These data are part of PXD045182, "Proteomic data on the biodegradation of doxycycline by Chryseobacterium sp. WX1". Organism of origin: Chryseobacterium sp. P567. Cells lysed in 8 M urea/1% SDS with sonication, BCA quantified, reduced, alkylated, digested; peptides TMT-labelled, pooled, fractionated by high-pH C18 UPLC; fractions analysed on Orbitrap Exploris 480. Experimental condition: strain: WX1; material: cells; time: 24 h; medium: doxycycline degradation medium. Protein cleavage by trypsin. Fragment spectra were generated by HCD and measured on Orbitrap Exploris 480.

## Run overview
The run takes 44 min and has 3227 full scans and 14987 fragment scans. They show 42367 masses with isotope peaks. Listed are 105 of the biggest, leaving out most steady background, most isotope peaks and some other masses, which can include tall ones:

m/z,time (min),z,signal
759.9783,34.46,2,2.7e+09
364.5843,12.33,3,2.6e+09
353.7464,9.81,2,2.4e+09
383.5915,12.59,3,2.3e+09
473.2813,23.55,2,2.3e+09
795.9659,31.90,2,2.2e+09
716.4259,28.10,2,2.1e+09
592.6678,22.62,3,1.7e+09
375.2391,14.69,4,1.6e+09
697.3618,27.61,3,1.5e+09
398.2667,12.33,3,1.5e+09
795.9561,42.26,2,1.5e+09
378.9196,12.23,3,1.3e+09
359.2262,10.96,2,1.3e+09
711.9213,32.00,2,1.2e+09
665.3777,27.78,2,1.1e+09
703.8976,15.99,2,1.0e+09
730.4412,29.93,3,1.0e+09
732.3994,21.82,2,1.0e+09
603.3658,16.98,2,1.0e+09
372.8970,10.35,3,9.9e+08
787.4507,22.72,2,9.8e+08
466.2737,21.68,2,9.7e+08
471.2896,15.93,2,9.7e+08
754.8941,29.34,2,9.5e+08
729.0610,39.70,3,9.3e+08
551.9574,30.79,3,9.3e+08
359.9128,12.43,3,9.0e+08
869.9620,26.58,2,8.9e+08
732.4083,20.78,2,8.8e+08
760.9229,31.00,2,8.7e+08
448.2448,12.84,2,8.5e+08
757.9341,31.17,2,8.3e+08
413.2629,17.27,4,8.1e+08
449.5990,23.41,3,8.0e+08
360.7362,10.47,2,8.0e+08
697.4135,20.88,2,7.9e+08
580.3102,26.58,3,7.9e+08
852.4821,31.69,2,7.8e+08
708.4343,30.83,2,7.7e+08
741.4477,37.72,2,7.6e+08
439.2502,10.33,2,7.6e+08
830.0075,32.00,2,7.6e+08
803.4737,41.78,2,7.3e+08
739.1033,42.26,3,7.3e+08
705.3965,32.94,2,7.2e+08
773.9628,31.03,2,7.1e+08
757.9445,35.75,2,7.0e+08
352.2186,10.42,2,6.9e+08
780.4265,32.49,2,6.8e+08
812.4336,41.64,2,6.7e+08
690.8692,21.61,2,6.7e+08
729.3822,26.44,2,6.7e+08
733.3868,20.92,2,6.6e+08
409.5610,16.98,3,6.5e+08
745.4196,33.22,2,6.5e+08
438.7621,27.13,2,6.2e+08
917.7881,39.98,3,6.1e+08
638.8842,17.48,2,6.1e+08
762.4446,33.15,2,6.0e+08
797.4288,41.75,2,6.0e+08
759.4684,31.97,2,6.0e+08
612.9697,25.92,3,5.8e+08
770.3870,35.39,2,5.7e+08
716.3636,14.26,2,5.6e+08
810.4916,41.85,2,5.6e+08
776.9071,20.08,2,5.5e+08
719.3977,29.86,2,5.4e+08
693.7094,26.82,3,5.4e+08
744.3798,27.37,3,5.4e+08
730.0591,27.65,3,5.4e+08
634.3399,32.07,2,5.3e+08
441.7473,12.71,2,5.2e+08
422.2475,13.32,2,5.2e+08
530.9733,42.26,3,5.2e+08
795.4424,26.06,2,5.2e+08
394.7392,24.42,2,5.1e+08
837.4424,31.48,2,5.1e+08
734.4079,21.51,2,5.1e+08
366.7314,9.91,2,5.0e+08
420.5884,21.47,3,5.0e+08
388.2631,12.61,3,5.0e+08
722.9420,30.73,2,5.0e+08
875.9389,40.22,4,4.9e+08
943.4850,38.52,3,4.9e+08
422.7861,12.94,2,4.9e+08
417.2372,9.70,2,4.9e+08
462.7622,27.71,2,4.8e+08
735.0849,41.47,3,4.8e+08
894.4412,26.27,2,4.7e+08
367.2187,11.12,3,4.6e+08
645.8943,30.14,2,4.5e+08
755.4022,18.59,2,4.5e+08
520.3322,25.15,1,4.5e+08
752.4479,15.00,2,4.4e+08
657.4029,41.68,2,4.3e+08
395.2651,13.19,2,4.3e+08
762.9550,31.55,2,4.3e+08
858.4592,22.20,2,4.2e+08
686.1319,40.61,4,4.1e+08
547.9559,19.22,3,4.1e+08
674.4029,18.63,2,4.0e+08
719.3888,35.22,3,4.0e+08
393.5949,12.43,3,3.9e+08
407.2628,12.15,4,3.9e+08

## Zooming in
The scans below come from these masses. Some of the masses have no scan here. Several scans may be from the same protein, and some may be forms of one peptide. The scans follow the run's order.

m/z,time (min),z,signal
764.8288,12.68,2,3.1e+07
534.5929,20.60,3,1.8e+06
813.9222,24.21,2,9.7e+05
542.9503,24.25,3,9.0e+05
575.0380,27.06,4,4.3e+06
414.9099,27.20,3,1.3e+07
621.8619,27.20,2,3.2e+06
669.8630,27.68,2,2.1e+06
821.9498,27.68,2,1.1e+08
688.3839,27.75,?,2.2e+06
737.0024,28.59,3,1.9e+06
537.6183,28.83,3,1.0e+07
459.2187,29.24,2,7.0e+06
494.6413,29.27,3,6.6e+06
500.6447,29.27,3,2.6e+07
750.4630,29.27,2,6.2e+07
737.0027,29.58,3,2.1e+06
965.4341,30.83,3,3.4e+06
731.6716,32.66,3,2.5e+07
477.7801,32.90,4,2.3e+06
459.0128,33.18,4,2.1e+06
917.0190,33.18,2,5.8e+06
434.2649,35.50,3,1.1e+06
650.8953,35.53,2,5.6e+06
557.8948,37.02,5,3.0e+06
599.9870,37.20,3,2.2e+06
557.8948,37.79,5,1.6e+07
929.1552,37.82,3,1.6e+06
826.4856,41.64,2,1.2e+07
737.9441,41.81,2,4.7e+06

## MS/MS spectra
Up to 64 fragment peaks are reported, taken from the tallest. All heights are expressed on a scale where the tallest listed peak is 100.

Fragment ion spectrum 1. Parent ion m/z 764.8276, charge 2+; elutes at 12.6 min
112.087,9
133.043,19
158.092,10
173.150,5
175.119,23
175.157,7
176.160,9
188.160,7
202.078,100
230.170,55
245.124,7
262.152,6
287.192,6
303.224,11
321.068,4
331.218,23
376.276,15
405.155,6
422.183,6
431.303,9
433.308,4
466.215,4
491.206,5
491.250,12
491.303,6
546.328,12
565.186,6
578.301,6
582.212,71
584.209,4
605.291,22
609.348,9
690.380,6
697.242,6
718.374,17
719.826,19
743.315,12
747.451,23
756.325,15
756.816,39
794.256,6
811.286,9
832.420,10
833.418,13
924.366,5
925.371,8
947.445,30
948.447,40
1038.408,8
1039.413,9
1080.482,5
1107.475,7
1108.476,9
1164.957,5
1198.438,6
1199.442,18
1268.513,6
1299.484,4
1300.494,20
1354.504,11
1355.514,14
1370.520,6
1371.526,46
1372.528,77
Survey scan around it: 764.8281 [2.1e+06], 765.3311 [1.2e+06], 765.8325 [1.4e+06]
Best hit: [TMT6plex]-TC[Carbamidomethyl]NLNDC[Carbamidomethyl]C[Carbamidomethyl]SR - 0.99
Protein: Ferrochelatase (hemH, A0A411DK68, Chryseobacterium indologenes)
Matched peaks: 112.087 -> Imm-R-NH3; 133.043 -> Imm-C(cam); 158.092 -> y1-NH3+; 175.119 -> y1+; 230.170 -> tag ion; 245.124 -> y2-NH3+; 262.152 -> y2+; 303.224 -> a1+; 331.218 -> b1+; 405.155 -> y3-NH3+; 422.183 -> y3+; 491.250 -> b2+; 565.186 -> y4-NH3+; 582.212 -> y4+; 605.291 -> b3+; 690.380 -> a4+; 697.242 -> y5+; 718.374 -> b4+; 794.256 -> y6-NH3+; 811.286 -> y6+; 832.420 -> b5+; 924.366 -> y7+; 947.445 -> b6+; 1038.408 -> y8+; 1039.413 -> y8+ 13C; 1107.475 -> b7+; 1108.476 -> b7+ 13C; 1198.438 -> y9+

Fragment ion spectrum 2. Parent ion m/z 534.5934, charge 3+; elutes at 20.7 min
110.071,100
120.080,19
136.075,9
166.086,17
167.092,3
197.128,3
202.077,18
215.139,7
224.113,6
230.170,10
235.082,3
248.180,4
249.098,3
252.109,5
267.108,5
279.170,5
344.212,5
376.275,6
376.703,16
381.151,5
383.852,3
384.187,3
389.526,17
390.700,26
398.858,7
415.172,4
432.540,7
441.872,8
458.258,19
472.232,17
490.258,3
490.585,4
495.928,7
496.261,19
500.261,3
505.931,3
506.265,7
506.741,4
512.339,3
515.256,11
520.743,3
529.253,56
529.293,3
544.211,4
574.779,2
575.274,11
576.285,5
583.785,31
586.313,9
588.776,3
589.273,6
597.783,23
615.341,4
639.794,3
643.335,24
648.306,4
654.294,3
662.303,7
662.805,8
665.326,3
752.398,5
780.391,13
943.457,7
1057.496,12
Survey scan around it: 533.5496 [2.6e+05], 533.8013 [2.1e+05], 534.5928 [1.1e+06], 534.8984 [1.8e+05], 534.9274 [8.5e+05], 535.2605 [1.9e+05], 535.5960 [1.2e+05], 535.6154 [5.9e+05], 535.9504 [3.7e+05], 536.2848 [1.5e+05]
Best hit: [TMT6plex]-NNAGGHYNHELF - 0.99
Protein: Superoxide dismutase (EU348_12600, A0A411DNS1, Chryseobacterium indologenes)
Matched peaks: 110.071 -> Imm-H; 120.080 -> Imm-F; 136.075 -> Imm-Y; 166.086 -> y1+; 224.113 -> int(NH-CO); 230.170 -> tag ion; 249.098 -> int(HE-H2O); 252.109 -> int(NH); 267.108 -> int(HE); 279.170 -> y2+; 344.212 -> b1+; 381.151 -> int(NHE); 390.700 -> b6++; 415.172 -> int(HYN); 458.258 -> b2+; 472.232 -> b7++; 520.743 -> b8-NH3++; 529.253 -> b8++; 529.293 -> b3+; 544.211 -> int(YNHE); 586.313 -> b4+; 588.776 -> b9-H2O++; 589.273 -> b9-NH3++; 597.783 -> b9++; 615.341 -> a5+; 643.335 -> b5+; 662.303 -> b10++; 662.805 -> b10++ 13C; 752.398 -> a6+; 780.391 -> b6+; 943.457 -> b7+; 1057.496 -> b8+

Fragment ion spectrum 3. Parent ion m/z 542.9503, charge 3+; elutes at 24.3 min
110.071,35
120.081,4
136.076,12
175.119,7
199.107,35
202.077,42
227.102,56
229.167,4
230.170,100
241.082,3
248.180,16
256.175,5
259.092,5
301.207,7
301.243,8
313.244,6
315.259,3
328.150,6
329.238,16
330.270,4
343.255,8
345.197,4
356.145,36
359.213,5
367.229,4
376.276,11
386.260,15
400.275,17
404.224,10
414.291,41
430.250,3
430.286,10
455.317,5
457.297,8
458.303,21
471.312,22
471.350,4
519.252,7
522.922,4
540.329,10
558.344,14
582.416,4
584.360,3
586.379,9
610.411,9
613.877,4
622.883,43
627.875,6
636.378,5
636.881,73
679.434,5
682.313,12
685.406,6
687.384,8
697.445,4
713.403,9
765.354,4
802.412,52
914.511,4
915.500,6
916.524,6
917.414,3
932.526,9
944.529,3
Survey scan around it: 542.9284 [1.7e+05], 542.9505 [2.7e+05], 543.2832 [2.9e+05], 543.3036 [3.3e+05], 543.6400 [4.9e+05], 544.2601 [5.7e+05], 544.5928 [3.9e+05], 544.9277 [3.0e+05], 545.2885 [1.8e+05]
Best hit: [TMT6plex]-LAPVSTM[Oxidation]YDTQR - 0.90
Protein: Glycosyl transferase family 2 (AOB46_18840, A0A0N0IUE9, Chryseobacterium indologenes)
Matched peaks: 136.076 -> Imm-Y; 175.119 -> y1+; 230.170 -> tag ion; 315.259 -> a1+; 343.255 -> b1+; 404.224 -> y3+; 414.291 -> b2+; 519.252 -> y4+; 582.416 -> a4+; 610.411 -> b4+; 679.434 -> b5-H2O+; 682.313 -> y5+; 697.445 -> b5+; 765.354 -> y6-CH4SO+

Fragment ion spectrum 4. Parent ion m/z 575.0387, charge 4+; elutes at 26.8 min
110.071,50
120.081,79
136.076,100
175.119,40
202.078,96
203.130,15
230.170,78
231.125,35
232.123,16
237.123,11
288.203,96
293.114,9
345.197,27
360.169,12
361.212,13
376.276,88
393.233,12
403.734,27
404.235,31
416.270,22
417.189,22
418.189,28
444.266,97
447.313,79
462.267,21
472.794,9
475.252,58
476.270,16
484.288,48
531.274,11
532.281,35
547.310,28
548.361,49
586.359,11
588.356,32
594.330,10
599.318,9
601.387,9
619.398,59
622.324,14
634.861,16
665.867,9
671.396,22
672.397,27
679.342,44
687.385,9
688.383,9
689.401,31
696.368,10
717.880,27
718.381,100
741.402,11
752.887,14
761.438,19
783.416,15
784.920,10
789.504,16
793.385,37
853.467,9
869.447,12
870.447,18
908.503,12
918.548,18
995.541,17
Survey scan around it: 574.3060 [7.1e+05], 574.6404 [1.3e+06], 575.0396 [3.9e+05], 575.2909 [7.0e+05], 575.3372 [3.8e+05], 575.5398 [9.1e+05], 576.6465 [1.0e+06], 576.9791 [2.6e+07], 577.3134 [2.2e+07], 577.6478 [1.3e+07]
Best hit: [TMT6plex]-MNFGNPSSTHSFGQEAK[TMT6plex] - 0.99
Protein: cysteine desulfurase (EU348_16790, A0A411DQU7, Chryseobacterium indologenes)
Matched peaks: 110.071 -> Imm-H; 120.081 -> Imm-F; 230.170 -> tag ion; 361.212 -> b1+; 376.276 -> y1+; 447.313 -> y2+; 475.252 -> b2+; 594.330 -> a3+; 622.324 -> b3+; 679.342 -> b4+; 687.385 -> y4-NH3+; 752.887 -> y12++; 761.438 -> y5+; 793.385 -> b5+; 908.503 -> y6+; 995.541 -> y7+

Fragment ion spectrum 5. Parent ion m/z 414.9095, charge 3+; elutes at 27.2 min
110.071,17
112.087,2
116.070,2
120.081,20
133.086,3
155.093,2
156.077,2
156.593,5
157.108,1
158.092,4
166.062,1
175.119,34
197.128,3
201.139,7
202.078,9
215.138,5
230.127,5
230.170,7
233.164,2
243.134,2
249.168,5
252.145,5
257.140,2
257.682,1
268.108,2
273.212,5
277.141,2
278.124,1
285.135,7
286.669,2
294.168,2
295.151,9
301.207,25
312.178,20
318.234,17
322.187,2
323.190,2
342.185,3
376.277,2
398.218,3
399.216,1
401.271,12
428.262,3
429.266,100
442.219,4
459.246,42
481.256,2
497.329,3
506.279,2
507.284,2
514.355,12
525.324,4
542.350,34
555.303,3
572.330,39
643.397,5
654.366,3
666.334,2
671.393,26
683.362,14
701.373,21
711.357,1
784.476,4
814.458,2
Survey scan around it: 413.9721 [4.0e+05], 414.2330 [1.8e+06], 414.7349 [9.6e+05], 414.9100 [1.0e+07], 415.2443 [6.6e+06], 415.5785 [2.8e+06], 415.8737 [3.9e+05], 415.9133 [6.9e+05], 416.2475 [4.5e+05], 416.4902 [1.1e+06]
Best hit: [TMT6plex]-AQIELFHR - 0.99
Protein: Bacteroides conjugative transposon TraK protein (SAMN05421785_11281, A0A1N7QJ05, Chryseobacterium gambrini)
Matched peaks: 110.071 -> Imm-H; 112.087 -> Imm-R-NH3; 120.081 -> Imm-F; 156.593 -> y2++; 157.108 -> y1-H2O+; 158.092 -> y1-NH3+; 175.119 -> y1+; 215.138 -> int(IE-CO); 230.127 -> y3++; 230.170 -> tag ion; 243.134 -> int(IE); 257.140 -> int(FH-CO); 273.212 -> a1+; 285.135 -> int(FH); 286.669 -> y4++; 294.168 -> y2-H2O+; 295.151 -> y2-NH3+; 301.207 -> b1+; 312.178 -> y2+; 342.185 -> y5-H2O++; 398.218 -> int(LFH); 399.216 -> y6-NH3++; 401.271 -> a2+; 429.266 -> b2+; 442.219 -> y3-NH3+; 459.246 -> y3+; 514.355 -> a3+; 525.324 -> b3-NH3+; 542.350 -> b3+; 555.303 -> y4-NH3+; 572.330 -> y4+; 643.397 -> a4+; 654.366 -> b4-NH3+; 671.393 -> b4+; 683.362 -> y5-H2O+; 701.373 -> y5+; 784.476 -> b5+; 814.458 -> y6+

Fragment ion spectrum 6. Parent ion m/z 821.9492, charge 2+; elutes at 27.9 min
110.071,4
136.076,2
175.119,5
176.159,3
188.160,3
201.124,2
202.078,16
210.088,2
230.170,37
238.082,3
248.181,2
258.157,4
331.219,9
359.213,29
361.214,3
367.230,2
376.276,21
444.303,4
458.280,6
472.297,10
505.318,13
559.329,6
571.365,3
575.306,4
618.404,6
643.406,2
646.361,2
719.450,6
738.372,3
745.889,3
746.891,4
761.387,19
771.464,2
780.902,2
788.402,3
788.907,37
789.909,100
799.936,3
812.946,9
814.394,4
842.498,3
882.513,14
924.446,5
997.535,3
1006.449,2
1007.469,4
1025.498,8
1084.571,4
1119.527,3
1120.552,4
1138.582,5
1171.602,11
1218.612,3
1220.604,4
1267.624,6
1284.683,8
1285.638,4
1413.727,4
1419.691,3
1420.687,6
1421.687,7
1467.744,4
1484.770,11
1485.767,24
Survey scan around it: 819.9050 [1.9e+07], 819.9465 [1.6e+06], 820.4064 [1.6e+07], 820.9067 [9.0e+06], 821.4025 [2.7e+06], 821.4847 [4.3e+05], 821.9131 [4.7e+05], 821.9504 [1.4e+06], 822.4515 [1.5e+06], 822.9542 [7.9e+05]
Best hit: [TMT6plex]-EISSDYTIEK[TMT6plex] - 0.99
Protein: cysteine desulfurase (EU348_16790, A0A411DQU7, Chryseobacterium indologenes)
Matched peaks: 136.076 -> Imm-Y; 230.170 -> tag ion; 331.219 -> a1+; 359.213 -> b1+; 376.276 -> y1+; 444.303 -> a2+; 472.297 -> b2+; 505.318 -> y2+; 559.329 -> b3+; 618.404 -> y3+; 646.361 -> b4+; 719.450 -> y4+; 761.387 -> b5+; 812.946 -> precursor-H2O++; 882.513 -> y5+; 924.446 -> b6+; 997.535 -> y6+; 1025.498 -> b7+; 1084.571 -> y7+; 1138.582 -> b8+; 1171.602 -> y8+; 1267.624 -> b9+; 1284.683 -> y9+

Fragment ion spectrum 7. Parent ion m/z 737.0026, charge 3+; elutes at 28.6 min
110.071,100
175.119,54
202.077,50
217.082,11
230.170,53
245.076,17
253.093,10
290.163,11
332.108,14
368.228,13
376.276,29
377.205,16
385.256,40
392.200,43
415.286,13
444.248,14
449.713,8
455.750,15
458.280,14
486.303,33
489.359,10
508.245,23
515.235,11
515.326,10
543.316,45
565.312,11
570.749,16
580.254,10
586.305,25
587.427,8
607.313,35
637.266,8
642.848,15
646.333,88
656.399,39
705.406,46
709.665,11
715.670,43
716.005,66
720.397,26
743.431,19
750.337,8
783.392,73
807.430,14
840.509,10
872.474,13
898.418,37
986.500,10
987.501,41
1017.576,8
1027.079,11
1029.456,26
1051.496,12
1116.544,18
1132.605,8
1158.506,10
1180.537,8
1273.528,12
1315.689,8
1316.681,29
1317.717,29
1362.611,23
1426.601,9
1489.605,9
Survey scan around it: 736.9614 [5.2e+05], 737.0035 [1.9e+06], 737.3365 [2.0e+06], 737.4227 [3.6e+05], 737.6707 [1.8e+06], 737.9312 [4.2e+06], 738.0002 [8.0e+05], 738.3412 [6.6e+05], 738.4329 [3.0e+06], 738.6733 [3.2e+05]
Best hit: [TMT6plex]-M[Oxidation]MVLSEDEMDHC[Carbamidomethyl]TPLR - 0.95
Protein: cysteine desulfurase (EU348_16790, A0A411DQU7, Chryseobacterium indologenes)
Matched peaks: 110.071 -> Imm-H; 175.119 -> y1+; 217.082 -> int(SE); 230.170 -> tag ion; 245.076 -> int(ED); 253.093 -> int(DH); 332.108 -> int(SED); 368.228 -> y3-NH3+; 377.205 -> b1+; 385.256 -> y3+; 392.200 -> y6++; 444.248 -> b2-CH4SO+; 449.713 -> y7++; 486.303 -> y4+; 508.245 -> b2+; 515.235 -> y8++; 543.316 -> b3-CH4SO+; 570.749 -> y9-H2O++; 607.313 -> b3+; 637.266 -> y10++; 646.333 -> y5+; 656.399 -> b4-CH4SO+; 715.670 -> precursor-CH4SO+++; 716.005 -> precursor-CH4SO+++ 13C; 720.397 -> b4+; 743.431 -> b5-CH4SO+; 783.392 -> y6+; 807.430 -> b5+; 872.474 -> b6-CH4SO+; 898.418 -> y7+; 987.501 -> b7-CH4SO+; 1029.456 -> y8+; 1051.496 -> b7+; 1116.544 -> b8-CH4SO+; 1158.506 -> y9+; 1180.537 -> b8+; 1273.528 -> y10+; 1362.611 -> b10-CH4SO+; 1426.601 -> b10+; 1489.605 -> y12+

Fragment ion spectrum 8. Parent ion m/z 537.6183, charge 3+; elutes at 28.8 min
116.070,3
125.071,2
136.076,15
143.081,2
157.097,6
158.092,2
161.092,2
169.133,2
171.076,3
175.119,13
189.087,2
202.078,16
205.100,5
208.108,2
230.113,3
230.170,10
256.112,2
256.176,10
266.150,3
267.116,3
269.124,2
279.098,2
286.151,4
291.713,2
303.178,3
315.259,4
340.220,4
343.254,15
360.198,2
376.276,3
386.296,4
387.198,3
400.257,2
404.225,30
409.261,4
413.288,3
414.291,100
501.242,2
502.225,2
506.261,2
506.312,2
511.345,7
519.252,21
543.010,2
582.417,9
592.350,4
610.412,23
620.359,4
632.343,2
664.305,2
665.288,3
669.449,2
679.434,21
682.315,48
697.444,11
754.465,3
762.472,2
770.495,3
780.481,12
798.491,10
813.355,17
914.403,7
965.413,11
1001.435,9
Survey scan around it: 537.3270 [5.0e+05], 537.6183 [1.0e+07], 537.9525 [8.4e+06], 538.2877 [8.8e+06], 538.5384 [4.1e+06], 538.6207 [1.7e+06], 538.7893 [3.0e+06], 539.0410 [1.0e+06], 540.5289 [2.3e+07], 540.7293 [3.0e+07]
Compared with scan 3, this peptide measures about 16.00 Da lighter. Shared peaks include scan 3's b1+, b2+, b4+, b5+, y1+, y3+, y4+ and y5+.
Best hit: [TMT6plex]-LAPVSTMYDTQR - 0.99
Protein: Glycosyl transferase family 2 (AOB46_18840, A0A0N0IUE9, Chryseobacterium indologenes)
Matched peaks: 136.076 -> Imm-Y; 158.092 -> y1-NH3+; 161.092 -> int(ST-CO); 171.076 -> int(ST-H2O); 175.119 -> y1+; 189.087 -> int(ST); 230.113 -> int(TQ); 230.170 -> tag ion; 279.098 -> int(YD); 286.151 -> y2-NH3+; 303.178 -> y2+; 315.259 -> a1+; 343.254 -> b1+; 386.296 -> a2+; 387.198 -> y3-NH3+; 404.225 -> y3+; 414.291 -> b2+; 501.242 -> y4-H2O+; 502.225 -> y4-NH3+; 511.345 -> b3+; 519.252 -> y4+; 582.417 -> a4+; 610.412 -> b4+; 664.305 -> y5-H2O+; 665.288 -> y5-NH3+; 669.449 -> a5+; 679.434 -> b5-H2O+; 682.315 -> y5+; 697.444 -> b5+; 770.495 -> a6+; 780.481 -> b6-H2O+; 798.491 -> b6+; 813.355 -> y6+; 914.403 -> y7+; 1001.435 -> y8+

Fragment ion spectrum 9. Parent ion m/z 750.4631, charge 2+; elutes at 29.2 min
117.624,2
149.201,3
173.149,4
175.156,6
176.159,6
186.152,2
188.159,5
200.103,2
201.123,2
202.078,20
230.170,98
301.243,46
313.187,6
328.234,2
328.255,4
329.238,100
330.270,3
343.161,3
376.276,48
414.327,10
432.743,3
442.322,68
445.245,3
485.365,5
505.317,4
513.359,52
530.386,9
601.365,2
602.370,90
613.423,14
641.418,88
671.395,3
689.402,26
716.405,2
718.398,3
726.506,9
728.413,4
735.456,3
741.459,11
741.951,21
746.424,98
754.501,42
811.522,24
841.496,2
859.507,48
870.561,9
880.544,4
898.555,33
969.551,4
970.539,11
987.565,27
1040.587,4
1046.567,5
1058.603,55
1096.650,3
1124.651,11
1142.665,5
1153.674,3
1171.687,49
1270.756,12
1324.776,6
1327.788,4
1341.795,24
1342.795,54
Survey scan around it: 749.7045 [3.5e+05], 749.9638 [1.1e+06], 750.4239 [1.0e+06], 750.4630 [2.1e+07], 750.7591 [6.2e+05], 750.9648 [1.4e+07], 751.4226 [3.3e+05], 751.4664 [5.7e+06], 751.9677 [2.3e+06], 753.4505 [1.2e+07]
Best hit: [TMT6plex]-VIAQIGSPEK[TMT6plex] - 0.99
Protein: PspC domain-containing protein (EU348_03810, A0A411DIY0, Chryseobacterium indologenes)
Matched peaks: 200.103 -> int(AQ); 230.170 -> tag ion; 301.243 -> a1+; 313.187 -> int(IAQ); 329.238 -> b1+; 376.276 -> y1+; 414.327 -> a2+; 442.322 -> b2+; 485.365 -> a3+; 505.317 -> y2+; 513.359 -> b3+; 602.370 -> y3+; 613.423 -> a4+; 641.418 -> b4+; 671.395 -> y4-H2O+; 689.402 -> y4+; 726.506 -> a5+; 728.413 -> y5-H2O+; 741.459 -> precursor-H2O++; 741.951 -> precursor-NH3++; 746.424 -> y5+; 754.501 -> b5+; 811.522 -> b6+; 841.496 -> y6-H2O+; 859.507 -> y6+; 870.561 -> a7+; 880.544 -> b7-H2O+; 898.555 -> b7+; 969.551 -> y7-H2O+; 970.539 -> y7-NH3+; 987.565 -> y7+; 1040.587 -> y8-H2O+; 1058.603 -> y8+; 1096.650 -> a9+; 1124.651 -> b9+; 1153.674 -> y9-H2O+; 1171.687 -> y9+

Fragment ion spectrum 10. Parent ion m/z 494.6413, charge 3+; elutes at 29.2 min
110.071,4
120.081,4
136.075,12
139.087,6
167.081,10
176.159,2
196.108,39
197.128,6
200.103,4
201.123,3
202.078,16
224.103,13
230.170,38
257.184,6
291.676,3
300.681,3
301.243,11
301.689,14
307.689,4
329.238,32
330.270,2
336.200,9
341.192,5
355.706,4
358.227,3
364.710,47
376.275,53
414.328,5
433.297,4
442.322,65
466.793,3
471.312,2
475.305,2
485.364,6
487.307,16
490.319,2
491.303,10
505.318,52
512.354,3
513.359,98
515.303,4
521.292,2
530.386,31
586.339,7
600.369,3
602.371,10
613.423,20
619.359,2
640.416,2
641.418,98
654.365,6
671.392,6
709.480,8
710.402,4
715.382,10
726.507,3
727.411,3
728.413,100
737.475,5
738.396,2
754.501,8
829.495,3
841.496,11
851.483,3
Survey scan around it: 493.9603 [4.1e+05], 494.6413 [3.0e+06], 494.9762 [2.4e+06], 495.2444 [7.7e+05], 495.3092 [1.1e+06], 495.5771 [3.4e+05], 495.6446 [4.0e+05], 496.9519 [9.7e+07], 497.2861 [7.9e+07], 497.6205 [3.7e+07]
Against scan 9, the neutral mass is about 18.01 Da lighter. Recurring here: that scan's b1+, b2+, b3+, b4+, b5+, y1+, y2+ and y3+. Shifted by that mass: that scan's y4+ to 671.392, y5+ to 728.413, y6+ to 841.496.
Best hit: [TMT6plex]-VIAQIGS[Dehydrated]PEK[TMT6plex] - 0.90
Protein: PspC domain-containing protein (EU348_03810, A0A411DIY0, Chryseobacterium indologenes)
Matched peaks: 139.087 -> int(S[Dehydrated]P-CO); 167.081 -> int(S[Dehydrated]P); 200.103 -> int(AQ); 224.103 -> int(GS[Dehydrated]P); 230.170 -> tag ion; 301.243 -> a1+; 301.689 -> y3++; 329.238 -> b1+; 336.200 -> y4++; 355.706 -> y5-H2O++; 364.710 -> y5++; 376.275 -> y1+; 414.328 -> a2+; 442.322 -> b2+; 485.364 -> a3+; 487.307 -> y2-H2O+; 505.318 -> y2+; 513.359 -> b3+; 602.371 -> y3+; 613.423 -> a4+; 641.418 -> b4+; 654.365 -> y4-NH3+; 671.392 -> y4+; 710.402 -> y5-H2O+; 726.507 -> a5+; 728.413 -> y5+; 737.475 -> b5-NH3+; 754.501 -> b5+; 841.496 -> y6+

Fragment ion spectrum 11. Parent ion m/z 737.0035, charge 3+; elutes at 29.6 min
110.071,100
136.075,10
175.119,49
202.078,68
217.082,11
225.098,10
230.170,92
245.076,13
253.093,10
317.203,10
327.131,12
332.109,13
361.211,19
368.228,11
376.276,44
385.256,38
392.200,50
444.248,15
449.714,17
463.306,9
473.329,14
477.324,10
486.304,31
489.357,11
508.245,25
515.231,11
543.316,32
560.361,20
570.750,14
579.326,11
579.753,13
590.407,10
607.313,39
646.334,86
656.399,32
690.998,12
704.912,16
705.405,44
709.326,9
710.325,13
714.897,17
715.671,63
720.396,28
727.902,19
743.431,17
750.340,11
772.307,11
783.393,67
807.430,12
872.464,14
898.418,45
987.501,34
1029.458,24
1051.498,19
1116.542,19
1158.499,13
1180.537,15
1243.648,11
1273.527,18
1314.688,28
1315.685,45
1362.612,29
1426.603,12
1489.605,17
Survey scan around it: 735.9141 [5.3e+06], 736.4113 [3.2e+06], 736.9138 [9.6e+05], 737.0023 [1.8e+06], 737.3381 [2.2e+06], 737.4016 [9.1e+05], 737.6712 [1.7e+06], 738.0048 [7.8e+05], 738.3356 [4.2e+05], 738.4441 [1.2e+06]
The same precursor as scan 7. A modification may sit on another residue here, which would move the fragments between the two sites. The peaks in common include that scan's y6++, y7+, y7++, y8+, y8++, y9+, y10+ and y12+.
Best hit: [TMT6plex]-MM[Oxidation]VLSEDEMDHC[Carbamidomethyl]TPLR - 0.95
Protein: cysteine desulfurase (EU348_16790, A0A411DQU7, Chryseobacterium indologenes)
Matched peaks: 110.071 -> Imm-H; 175.119 -> y1+; 217.082 -> int(SE); 225.098 -> int(DH-CO); 230.170 -> tag ion; 245.076 -> int(ED); 253.093 -> int(DH); 332.109 -> int(SED); 361.211 -> b1+; 368.228 -> y3-NH3+; 385.256 -> y3+; 392.200 -> y6++; 444.248 -> b2-CH4SO+; 449.714 -> y7++; 486.304 -> y4+; 508.245 -> b2+; 515.231 -> y8++; 543.316 -> b3-CH4SO+; 570.750 -> y9-H2O++; 579.753 -> y9++; 607.313 -> b3+; 646.334 -> y5+; 656.399 -> b4-CH4SO+; 715.671 -> precursor-CH4SO+++; 720.396 -> b4+; 743.431 -> b5-CH4SO+; 783.393 -> y6+; 807.430 -> b5+; 898.418 -> y7+; 987.501 -> b7-CH4SO+; 1029.458 -> y8+; 1051.498 -> b7+; 1116.542 -> b8-CH4SO+; 1158.499 -> y9+; 1180.537 -> b8+; 1273.527 -> y10+; 1362.612 -> b10-CH4SO+; 1426.603 -> b10+; 1489.605 -> y12+

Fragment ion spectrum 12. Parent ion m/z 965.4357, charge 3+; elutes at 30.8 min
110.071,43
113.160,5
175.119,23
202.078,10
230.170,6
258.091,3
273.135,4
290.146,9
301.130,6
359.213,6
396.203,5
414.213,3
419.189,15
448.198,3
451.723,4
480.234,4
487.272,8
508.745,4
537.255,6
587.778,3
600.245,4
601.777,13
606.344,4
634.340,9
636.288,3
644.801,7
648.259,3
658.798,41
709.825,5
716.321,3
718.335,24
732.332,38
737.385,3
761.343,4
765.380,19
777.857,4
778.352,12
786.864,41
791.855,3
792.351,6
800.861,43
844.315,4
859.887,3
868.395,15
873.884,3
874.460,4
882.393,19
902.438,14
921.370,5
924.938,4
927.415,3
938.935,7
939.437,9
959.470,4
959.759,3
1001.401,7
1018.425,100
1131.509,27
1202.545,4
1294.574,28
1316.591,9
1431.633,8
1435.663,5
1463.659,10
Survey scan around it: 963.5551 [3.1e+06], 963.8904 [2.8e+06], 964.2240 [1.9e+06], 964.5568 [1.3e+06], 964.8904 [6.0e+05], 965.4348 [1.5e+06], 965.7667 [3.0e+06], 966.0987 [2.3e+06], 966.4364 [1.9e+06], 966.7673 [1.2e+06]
Best hit: [TMT6plex]-EQFMHGGGENFHYIPC[Carbamidomethyl]LNDEDR - 0.99
Protein: Ferrochelatase (hemH, A0A411DK68, Chryseobacterium indologenes)
Matched peaks: 110.071 -> Imm-H; 175.119 -> y1+; 230.170 -> tag ion; 258.091 -> int(PC[Carbamidomethyl]); 273.135 -> int(HY-CO); 290.146 -> y2+; 301.130 -> int(HY); 359.213 -> b1+; 414.213 -> int(HYI); 419.189 -> y3+; 448.198 -> int(FHY); 451.723 -> b5++; 480.234 -> b6++; 487.272 -> b2+; 508.745 -> b7++; 537.255 -> b8++; 600.245 -> int(PC[Carbamidomethyl]LND); 601.777 -> b9++; 606.344 -> a3+; 634.340 -> b3+; 648.259 -> y5+; 658.798 -> b10++; 716.321 -> y11++; 732.332 -> b11++; 737.385 -> a4+; 761.343 -> y6+; 765.380 -> b4+; 791.855 -> b12-H2O++; 792.351 -> b12-NH3++; 800.861 -> b12++; 873.884 -> b13-NH3++; 882.393 -> b13++; 902.438 -> b5+; 921.370 -> y7+; 938.935 -> b14++; 939.437 -> b14++ 13C; 959.759 -> precursor-NH3+++; 1001.401 -> y8-NH3+; 1018.425 -> y8+; 1131.509 -> y9+; 1202.545 -> b9+; 1294.574 -> y10+; 1316.591 -> b10+; 1431.633 -> y11+; 1435.663 -> a11+; 1463.659 -> b11+

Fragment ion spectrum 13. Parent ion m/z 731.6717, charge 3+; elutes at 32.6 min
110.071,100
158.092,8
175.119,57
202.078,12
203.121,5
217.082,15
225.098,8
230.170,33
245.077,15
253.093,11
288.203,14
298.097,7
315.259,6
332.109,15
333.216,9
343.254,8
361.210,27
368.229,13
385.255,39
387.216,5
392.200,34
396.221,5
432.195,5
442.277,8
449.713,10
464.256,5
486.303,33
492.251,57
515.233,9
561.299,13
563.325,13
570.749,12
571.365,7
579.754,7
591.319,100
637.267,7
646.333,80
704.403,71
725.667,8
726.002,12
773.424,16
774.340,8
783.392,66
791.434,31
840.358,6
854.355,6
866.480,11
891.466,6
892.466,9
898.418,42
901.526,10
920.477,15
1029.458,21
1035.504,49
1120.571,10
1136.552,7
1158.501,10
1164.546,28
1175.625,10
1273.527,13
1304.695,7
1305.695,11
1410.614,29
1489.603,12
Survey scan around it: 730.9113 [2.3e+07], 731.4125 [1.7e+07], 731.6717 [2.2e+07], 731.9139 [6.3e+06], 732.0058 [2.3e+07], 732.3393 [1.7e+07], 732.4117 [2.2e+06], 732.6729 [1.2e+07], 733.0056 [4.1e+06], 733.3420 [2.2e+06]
Against scan 7, the neutral mass is about 15.99 Da lighter. The peaks in common include scan 7's y7+, y7++, y8+, y8++, y9+, y10+, y10++ and y12+. Shifted by that mass: that scan's b1+ to 361.210, b2+ to 492.251, b3+ to 591.319, b4+ to 704.403, b5+ to 791.434.
Best hit: [TMT6plex]-MMVLSEDEMDHC[Carbamidomethyl]TPLR - 0.99
Protein: cysteine desulfurase (EU348_16790, A0A411DQU7, Chryseobacterium indologenes)
Matched peaks: 110.071 -> Imm-H; 158.092 -> y1-NH3+; 175.119 -> y1+; 217.082 -> int(SE); 225.098 -> int(DH-CO); 230.170 -> tag ion; 245.077 -> int(ED); 253.093 -> int(DH); 288.203 -> y2+; 298.097 -> int(HC[Carbamidomethyl]); 332.109 -> int(SED); 333.216 -> a1+; 361.210 -> b1+; 368.229 -> y3-NH3+; 385.255 -> y3+; 392.200 -> y6++; 449.713 -> y7++; 464.256 -> a2+; 486.303 -> y4+; 492.251 -> b2+; 515.233 -> y8++; 563.325 -> a3+; 570.749 -> y9-H2O++; 579.754 -> y9++; 591.319 -> b3+; 637.267 -> y10++; 646.333 -> y5+; 704.403 -> b4+; 725.667 -> precursor-H2O+++; 726.002 -> precursor-NH3+++; 773.424 -> b5-H2O+; 774.340 -> b11++; 783.392 -> y6+; 791.434 -> b5+; 854.355 -> b12++; 898.418 -> y7+; 920.477 -> b6+; 1029.458 -> y8+; 1035.504 -> b7+; 1136.552 -> a8+; 1158.501 -> y9+; 1164.546 -> b8+; 1273.527 -> y10+; 1410.614 -> b10+; 1489.603 -> y12+

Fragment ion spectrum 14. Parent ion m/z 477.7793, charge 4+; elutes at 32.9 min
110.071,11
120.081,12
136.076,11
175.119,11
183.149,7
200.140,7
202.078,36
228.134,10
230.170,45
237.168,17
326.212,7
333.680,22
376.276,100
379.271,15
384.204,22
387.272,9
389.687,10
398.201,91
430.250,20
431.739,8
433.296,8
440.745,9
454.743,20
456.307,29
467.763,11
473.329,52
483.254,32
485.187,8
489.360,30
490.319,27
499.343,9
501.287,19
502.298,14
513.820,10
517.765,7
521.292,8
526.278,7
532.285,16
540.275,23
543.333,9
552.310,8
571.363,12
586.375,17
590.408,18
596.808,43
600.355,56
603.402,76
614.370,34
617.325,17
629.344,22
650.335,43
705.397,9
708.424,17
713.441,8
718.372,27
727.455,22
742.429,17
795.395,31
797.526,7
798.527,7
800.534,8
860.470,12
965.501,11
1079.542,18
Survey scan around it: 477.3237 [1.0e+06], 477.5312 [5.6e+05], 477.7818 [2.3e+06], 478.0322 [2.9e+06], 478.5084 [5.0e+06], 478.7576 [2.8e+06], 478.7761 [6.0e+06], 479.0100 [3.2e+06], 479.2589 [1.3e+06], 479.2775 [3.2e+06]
Best hit: [TMT6plex]-HANNEIGNIINLK[TMT6plex] - 0.90
Protein: cysteine desulfurase (EU348_16790, A0A411DQU7, Chryseobacterium indologenes)
Matched peaks: 110.071 -> Imm-H; 230.170 -> tag ion; 333.680 -> b4++; 376.276 -> y1+; 389.687 -> b5-NH3++; 398.201 -> b5++; 454.743 -> b6++; 483.254 -> b7++; 489.360 -> y2+; 540.275 -> b8++; 552.310 -> b3+; 586.375 -> y3-NH3+; 603.402 -> y3+; 795.395 -> b5+; 965.501 -> b7+; 1079.542 -> b8+

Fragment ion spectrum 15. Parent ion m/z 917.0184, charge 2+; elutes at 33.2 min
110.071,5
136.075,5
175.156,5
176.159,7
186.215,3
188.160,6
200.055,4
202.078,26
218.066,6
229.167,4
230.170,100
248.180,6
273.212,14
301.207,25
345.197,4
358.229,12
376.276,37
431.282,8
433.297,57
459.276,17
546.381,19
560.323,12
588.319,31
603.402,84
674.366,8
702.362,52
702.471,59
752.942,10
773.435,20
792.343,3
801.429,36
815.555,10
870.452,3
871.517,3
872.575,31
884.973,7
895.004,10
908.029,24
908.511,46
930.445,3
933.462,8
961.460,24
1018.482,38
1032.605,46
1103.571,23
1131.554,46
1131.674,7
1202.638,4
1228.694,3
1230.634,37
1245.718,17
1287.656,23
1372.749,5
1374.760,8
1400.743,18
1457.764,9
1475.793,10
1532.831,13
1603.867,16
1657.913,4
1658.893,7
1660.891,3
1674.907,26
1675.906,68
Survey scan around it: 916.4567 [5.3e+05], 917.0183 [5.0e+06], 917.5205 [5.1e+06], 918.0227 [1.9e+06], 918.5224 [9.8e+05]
Best hit: [TMT6plex]-AGTENVC[Carbamidomethyl]GIVGLGK[TMT6plex] - 0.99
Protein: cysteine desulfurase (EU348_16790, A0A411DQU7, Chryseobacterium indologenes)
Matched peaks: 230.170 -> tag ion; 273.212 -> a1+; 301.207 -> b1+; 358.229 -> b2+; 376.276 -> y1+; 431.282 -> a3+; 433.297 -> y2+; 459.276 -> b3+; 546.381 -> y3+; 560.323 -> a4+; 588.319 -> b4+; 603.402 -> y4+; 674.366 -> a5+; 702.362 -> b5+; 702.471 -> y5+; 773.435 -> a6+; 801.429 -> b6+; 815.555 -> y6+; 872.575 -> y7+; 908.511 -> precursor-NH3++; 933.462 -> a7+; 961.460 -> b7+; 1018.482 -> b8+; 1032.605 -> y8+; 1131.674 -> y9+; 1202.638 -> a10+; 1228.694 -> y10-NH3+; 1230.634 -> b10+; 1245.718 -> y10+; 1287.656 -> b11+; 1372.749 -> a12+; 1374.760 -> y11+; 1400.743 -> b12+; 1457.764 -> b13+; 1532.831 -> y13+

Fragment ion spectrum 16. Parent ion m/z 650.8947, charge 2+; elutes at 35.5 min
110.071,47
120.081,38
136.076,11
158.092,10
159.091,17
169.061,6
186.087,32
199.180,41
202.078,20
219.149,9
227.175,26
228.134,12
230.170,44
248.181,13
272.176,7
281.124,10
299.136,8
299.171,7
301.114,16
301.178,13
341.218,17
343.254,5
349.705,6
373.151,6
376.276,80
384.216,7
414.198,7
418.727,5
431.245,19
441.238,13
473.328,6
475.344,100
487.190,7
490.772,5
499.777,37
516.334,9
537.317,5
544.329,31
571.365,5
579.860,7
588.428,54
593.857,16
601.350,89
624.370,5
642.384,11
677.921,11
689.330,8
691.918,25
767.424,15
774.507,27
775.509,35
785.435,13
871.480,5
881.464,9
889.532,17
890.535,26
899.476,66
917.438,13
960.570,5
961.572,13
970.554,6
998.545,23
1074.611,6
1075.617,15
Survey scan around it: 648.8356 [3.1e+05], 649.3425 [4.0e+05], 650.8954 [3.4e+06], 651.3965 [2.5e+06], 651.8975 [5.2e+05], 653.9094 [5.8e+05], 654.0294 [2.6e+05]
Best hit: ILNADWIVK[TMT6plex] - 0.99
Protein: UDP-N-acetylmuramoylalanine--D-glutamate ligase (murD, A0A411DSA5, Chryseobacterium indologenes)
Matched peaks: 159.091 -> Imm-W; 199.180 -> a2+; 227.175 -> b2+; 230.170 -> tag ion; 299.171 -> int(LNA); 301.114 -> int(NAD); 341.218 -> b3+; 373.151 -> int(ADW); 376.276 -> y1+; 414.198 -> int(LNAD); 475.344 -> y2+; 487.190 -> int(NADW); 588.428 -> y3+; 642.384 -> precursor-NH3++; 774.507 -> y4+; 889.532 -> y5+; 960.570 -> y6+; 1074.611 -> y7+

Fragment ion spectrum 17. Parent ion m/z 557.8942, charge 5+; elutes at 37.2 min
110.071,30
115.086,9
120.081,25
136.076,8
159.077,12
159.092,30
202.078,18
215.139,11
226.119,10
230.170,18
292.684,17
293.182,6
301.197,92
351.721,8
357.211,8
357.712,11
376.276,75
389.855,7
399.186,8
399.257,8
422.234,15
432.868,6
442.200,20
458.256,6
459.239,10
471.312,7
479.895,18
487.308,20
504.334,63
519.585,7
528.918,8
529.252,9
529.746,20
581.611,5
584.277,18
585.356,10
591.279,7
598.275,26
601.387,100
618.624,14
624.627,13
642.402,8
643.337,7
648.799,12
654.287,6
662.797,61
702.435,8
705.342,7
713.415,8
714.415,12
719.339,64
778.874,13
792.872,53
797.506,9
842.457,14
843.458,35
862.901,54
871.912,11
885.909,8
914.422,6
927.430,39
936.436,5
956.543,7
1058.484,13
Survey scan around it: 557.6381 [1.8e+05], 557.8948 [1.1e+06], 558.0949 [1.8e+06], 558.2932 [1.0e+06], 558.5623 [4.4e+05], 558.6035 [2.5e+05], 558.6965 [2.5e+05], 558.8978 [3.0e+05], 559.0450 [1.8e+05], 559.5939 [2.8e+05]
Best hit: [TMT6plex]-NNAGGHYNHELFWTVLTPQK[TMT6plex] isolated at M+1 - 0.65
Protein: Superoxide dismutase (EU348_12600, A0A411DNS1, Chryseobacterium indologenes), if the peptide is right
Matched peaks: 110.071 -> Imm-H; 120.081 -> Imm-F; 136.076 -> Imm-Y; 159.092 -> Imm-W; 215.139 -> int(LT); 226.119 -> int(PQ); 230.170 -> tag ion; 292.684 -> y3-NH3++; 301.197 -> y3++; 351.721 -> y4++; 376.276 -> y1+; 399.257 -> y5-H2O++; 458.256 -> b2+; 487.308 -> y2-NH3+; 504.334 -> y2+; 529.252 -> b8++; 601.387 -> y3+; 643.337 -> b5+; 702.435 -> y4+; 797.506 -> y5-H2O+; 927.430 -> b14-NH3++

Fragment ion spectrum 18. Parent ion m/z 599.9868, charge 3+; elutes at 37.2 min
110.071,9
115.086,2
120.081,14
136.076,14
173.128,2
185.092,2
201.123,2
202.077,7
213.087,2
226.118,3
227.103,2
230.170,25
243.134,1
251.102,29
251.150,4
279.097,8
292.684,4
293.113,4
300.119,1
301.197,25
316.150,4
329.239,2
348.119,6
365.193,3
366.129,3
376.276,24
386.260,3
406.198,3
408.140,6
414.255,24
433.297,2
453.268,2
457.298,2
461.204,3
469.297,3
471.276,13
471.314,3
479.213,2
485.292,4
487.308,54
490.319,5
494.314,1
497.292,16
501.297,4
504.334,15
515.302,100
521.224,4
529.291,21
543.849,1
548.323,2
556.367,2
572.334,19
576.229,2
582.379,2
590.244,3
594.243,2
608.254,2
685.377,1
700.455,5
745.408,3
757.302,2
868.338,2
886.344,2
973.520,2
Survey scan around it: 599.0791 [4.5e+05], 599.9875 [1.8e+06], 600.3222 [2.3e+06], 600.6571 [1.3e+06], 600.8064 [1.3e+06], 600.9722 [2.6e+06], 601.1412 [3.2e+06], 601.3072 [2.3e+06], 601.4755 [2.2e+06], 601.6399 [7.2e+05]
Best hit: DYSLDYELVVPQK[TMT6plex] - 0.99
Protein: PspC domain-containing protein (EU348_03810, A0A411DIY0, Chryseobacterium indologenes)
Matched peaks: 136.076 -> Imm-Y; 230.170 -> tag ion; 251.102 -> a2+; 279.097 -> b2+; 292.684 -> y3-NH3++; 301.197 -> y3++; 316.150 -> int(SLD); 348.119 -> b3-H2O+; 366.129 -> b3+; 376.276 -> y1+; 406.198 -> int(YEL); 408.140 -> int(DYE); 461.204 -> b4-H2O+; 479.213 -> b4+; 487.308 -> y2-NH3+; 504.334 -> y2+; 521.224 -> int(LDYE); 576.229 -> b5-H2O+; 594.243 -> b5+; 700.455 -> y4+; 757.302 -> b6+; 868.338 -> b7-H2O+; 886.344 -> b7+

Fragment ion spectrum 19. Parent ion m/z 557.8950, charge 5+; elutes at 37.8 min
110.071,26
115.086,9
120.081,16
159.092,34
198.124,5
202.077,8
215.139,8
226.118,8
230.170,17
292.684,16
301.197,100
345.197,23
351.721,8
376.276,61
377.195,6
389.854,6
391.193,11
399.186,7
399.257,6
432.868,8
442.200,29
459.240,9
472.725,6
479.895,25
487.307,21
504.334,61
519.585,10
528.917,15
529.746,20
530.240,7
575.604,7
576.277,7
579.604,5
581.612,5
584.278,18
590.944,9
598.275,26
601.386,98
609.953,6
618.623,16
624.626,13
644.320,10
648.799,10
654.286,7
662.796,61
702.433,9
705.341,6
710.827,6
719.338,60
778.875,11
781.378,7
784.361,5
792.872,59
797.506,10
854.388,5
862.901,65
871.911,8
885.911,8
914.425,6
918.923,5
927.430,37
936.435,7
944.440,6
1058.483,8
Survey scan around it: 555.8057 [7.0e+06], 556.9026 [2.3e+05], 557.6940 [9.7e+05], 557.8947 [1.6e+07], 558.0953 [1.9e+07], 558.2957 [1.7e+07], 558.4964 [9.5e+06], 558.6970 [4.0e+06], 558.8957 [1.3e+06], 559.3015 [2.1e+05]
Best hit: [TMT6plex]-N[Deamidated]NAGGHYNHELFWTVLTPQK[TMT6plex] - 0.98
Protein: Superoxide dismutase (EU348_12600, A0A411DNS1, Chryseobacterium indologenes)
Matched peaks: 110.071 -> Imm-H; 120.081 -> Imm-F; 159.092 -> Imm-W; 198.124 -> int(PQ-CO); 215.139 -> int(LT); 226.118 -> int(PQ); 230.170 -> tag ion; 292.684 -> y3-NH3++; 301.197 -> y3++; 345.197 -> b1+; 351.721 -> y4++; 376.276 -> y1+; 391.193 -> b6++; 399.186 -> b9+++; 399.257 -> y5-H2O++; 442.200 -> b10+++; 459.240 -> b2+; 472.725 -> b7++; 479.895 -> b11+++; 487.307 -> y2-NH3+; 504.334 -> y2+; 528.917 -> b12+++; 529.746 -> b8++; 590.944 -> b13+++; 598.275 -> b9++; 601.386 -> y3+; 624.626 -> b14+++; 644.320 -> b5+; 654.286 -> b10-NH3++; 662.796 -> b10++; 702.433 -> y4+; 710.827 -> b11-NH3++; 719.338 -> b11++; 781.378 -> b6+; 784.361 -> b12-NH3++; 792.872 -> b12++; 797.506 -> y5-H2O+; 885.911 -> b13++; 936.435 -> b14++; 944.440 -> b7+; 1058.483 -> b8+

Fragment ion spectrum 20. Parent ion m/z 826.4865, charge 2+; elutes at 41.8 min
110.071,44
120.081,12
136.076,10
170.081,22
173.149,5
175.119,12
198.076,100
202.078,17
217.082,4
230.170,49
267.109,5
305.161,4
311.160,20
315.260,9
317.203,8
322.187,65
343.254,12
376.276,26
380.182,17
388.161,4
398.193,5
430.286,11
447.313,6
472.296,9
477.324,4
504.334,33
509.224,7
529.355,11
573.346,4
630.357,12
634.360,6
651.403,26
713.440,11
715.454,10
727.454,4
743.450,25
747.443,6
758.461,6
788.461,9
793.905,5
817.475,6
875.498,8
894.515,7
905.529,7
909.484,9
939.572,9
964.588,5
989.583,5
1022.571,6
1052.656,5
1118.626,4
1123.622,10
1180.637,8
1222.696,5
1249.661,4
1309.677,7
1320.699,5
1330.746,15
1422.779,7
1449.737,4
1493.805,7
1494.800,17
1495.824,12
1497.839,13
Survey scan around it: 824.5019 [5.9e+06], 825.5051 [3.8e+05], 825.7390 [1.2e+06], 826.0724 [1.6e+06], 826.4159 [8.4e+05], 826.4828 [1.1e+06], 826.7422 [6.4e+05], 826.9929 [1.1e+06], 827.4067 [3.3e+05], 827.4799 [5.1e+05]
Best hit: [TMT6plex]-SLVTQFLEEK[TMT6plex] - 0.90
Protein: 3'-phosphoesterase (EU348_02010, A0A411DI19, Chryseobacterium indologenes)
Matched peaks: 120.081 -> Imm-F; 230.170 -> tag ion; 317.203 -> b1+; 376.276 -> y1+; 430.286 -> b2+; 529.355 -> b3+; 634.360 -> y3+; 747.443 -> y4+; 758.461 -> b5+; 817.475 -> precursor-H2O++; 894.515 -> y5+; 905.529 -> b6+; 1022.571 -> y6+; 1123.622 -> y7+; 1222.696 -> y8+

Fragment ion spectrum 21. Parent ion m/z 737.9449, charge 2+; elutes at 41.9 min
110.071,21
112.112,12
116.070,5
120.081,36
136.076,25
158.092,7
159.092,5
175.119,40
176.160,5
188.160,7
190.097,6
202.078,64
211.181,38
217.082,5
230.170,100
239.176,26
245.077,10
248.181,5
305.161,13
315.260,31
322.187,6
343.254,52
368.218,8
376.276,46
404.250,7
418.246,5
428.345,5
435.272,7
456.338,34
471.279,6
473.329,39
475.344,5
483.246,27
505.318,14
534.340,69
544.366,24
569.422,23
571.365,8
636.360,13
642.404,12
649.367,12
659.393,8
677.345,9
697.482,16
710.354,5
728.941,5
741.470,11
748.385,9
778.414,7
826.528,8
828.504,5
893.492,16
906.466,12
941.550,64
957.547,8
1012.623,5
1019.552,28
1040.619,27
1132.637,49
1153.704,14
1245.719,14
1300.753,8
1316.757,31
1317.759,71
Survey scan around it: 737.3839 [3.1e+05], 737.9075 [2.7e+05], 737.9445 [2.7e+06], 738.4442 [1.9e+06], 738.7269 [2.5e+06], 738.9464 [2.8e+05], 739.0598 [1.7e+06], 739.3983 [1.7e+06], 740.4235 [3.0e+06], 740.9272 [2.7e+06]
Best hit: [TMT6plex]-ILLQEDVLFR - 0.99
Protein: Chloride channel protein (EG352_03810, A0AAD0YT69, Chryseobacterium indologenes)
Matched peaks: 120.081 -> Imm-F; 158.092 -> y1-NH3+; 175.119 -> y1+; 217.082 -> int(ED-CO); 230.170 -> tag ion; 245.077 -> int(ED); 305.161 -> y2-NH3+; 315.260 -> a1+; 322.187 -> y2+; 343.254 -> b1+; 418.246 -> y3-NH3+; 428.345 -> a2+; 435.272 -> y3+; 456.338 -> b2+; 534.340 -> y4+; 569.422 -> b3+; 649.367 -> y5+; 697.482 -> b4+; 728.941 -> precursor-H2O++; 778.414 -> y6+; 826.528 -> b5+; 906.466 -> y7+; 941.550 -> b6+; 1012.623 -> a7+; 1019.552 -> y8+; 1040.619 -> b7+; 1132.637 -> y9+; 1153.704 -> b8+
Likely interfering peptide: [TMT6plex]-LVEAVSEYDETLMEK[TMT6plex]/3 at m/z 738.73, with 376.276 -> y1+; 505.318 -> y2+; 571.365 -> b3+; 636.360 -> y3+; 642.404 -> b4+; 741.470 -> b5+; 828.504 -> b6+; 957.547 -> b7+

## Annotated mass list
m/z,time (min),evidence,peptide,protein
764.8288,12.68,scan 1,[TMT6plex]-TC[Carbamidomethyl]NLNDC[Carbamidomethyl]C[Carbamidomethyl]SR,hemH
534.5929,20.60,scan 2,[TMT6plex]-NNAGGHYNHELF,Superoxide dismutase (A0A411DNS1)
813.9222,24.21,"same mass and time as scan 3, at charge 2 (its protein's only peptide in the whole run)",[TMT6plex]-LAPVSTM[Oxidation]YDTQR,Glycosyl transferase family 2 (A0A0N0IUE9) (rests on one peptide)
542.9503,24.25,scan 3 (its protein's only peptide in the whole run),[TMT6plex]-LAPVSTM[Oxidation]YDTQR,Glycosyl transferase family 2 (A0A0N0IUE9) (rests on one peptide)
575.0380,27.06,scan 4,[TMT6plex]-MNFGNPSSTHSFGQEAK[TMT6plex],cysteine desulfurase (A0A411DQU7)
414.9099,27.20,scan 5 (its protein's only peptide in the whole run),[TMT6plex]-AQIELFHR,Bacteroides conjugative transposon TraK protein (A0A1N7QJ05) (rests on one peptide)
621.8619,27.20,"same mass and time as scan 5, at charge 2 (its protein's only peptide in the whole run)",[TMT6plex]-AQIELFHR,Bacteroides conjugative transposon TraK protein (A0A1N7QJ05) (rests on one peptide)
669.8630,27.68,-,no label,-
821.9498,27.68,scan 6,[TMT6plex]-EISSDYTIEK[TMT6plex],cysteine desulfurase (A0A411DQU7)
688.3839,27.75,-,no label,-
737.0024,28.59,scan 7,[TMT6plex]-M[Oxidation]MVLSEDEMDHC[Carbamidomethyl]TPLR,cysteine desulfurase (A0A411DQU7)
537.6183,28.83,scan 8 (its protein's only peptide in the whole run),[TMT6plex]-LAPVSTMYDTQR,Glycosyl transferase family 2 (A0A0N0IUE9) (rests on one peptide)
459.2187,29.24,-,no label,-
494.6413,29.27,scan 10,[TMT6plex]-VIAQIGS[Dehydrated]PEK[TMT6plex],PspC domain-containing protein (A0A411DIY0)
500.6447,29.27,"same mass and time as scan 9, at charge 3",[TMT6plex]-VIAQIGSPEK[TMT6plex],PspC domain-containing protein (A0A411DIY0)
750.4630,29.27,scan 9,[TMT6plex]-VIAQIGSPEK[TMT6plex],PspC domain-containing protein (A0A411DIY0)
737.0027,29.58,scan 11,[TMT6plex]-MM[Oxidation]VLSEDEMDHC[Carbamidomethyl]TPLR,cysteine desulfurase (A0A411DQU7)
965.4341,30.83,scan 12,[TMT6plex]-EQFMHGGGENFHYIPC[Carbamidomethyl]LNDEDR,hemH
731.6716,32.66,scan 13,[TMT6plex]-MMVLSEDEMDHC[Carbamidomethyl]TPLR,cysteine desulfurase (A0A411DQU7)
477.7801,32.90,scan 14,[TMT6plex]-HANNEIGNIINLK[TMT6plex],cysteine desulfurase (A0A411DQU7)
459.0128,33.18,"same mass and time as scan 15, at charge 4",[TMT6plex]-AGTENVC[Carbamidomethyl]GIVGLGK[TMT6plex],cysteine desulfurase (A0A411DQU7)
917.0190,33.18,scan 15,[TMT6plex]-AGTENVC[Carbamidomethyl]GIVGLGK[TMT6plex],cysteine desulfurase (A0A411DQU7)
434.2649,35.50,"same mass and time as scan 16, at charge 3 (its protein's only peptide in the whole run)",ILNADWIVK[TMT6plex],murD (rests on one peptide)
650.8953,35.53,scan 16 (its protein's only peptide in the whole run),ILNADWIVK[TMT6plex],murD (rests on one peptide)
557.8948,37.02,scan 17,[TMT6plex]-NNAGGHYNHELFWTVLTPQK[TMT6plex] isolated at M+1 (uncertain),"Superoxide dismutase (A0A411DNS1), if the peptide is right"
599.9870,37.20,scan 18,DYSLDYELVVPQK[TMT6plex],PspC domain-containing protein (A0A411DIY0)
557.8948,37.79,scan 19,[TMT6plex]-N[Deamidated]NAGGHYNHELFWTVLTPQK[TMT6plex],Superoxide dismutase (A0A411DNS1)
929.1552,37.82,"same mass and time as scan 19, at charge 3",[TMT6plex]-N[Deamidated]NAGGHYNHELFWTVLTPQK[TMT6plex],Superoxide dismutase (A0A411DNS1)
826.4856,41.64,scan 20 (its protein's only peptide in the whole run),[TMT6plex]-SLVTQFLEEK[TMT6plex],3'-phosphoesterase (A0A411DI19) (rests on one peptide)
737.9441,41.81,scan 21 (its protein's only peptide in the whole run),[TMT6plex]-ILLQEDVLFR,Chloride channel protein (A0AAD0YT69) (rests on one peptide)

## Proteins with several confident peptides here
- Scans 1 and 12: 2 peptides of Ferrochelatase (hemH, A0A411DK68, Chryseobacterium indologenes). These scans cover residues 204-213 and 302-323 of its 342 residues.
- Scans 2 and 19: 2 peptides of Superoxide dismutase (EU348_12600, A0A411DNS1, Chryseobacterium indologenes). These scans cover residues 88-107 of its 224 residues. Scan 17 may belong here too.
- Scans 4, 6, 7, 11, 13, 14 and 15: 5 peptides of cysteine desulfurase (EU348_16790, A0A411DQU7, Chryseobacterium indologenes). These scans cover residues 28-44, 149-161, 236-249, 340-355 and 376-385 of its 391 residues.
- Scans 9, 10 and 18: 2 peptides of PspC domain-containing protein (EU348_03810, A0A411DIY0, Chryseobacterium indologenes). These scans cover residues 73-82 and 455-467 of its 573 residues.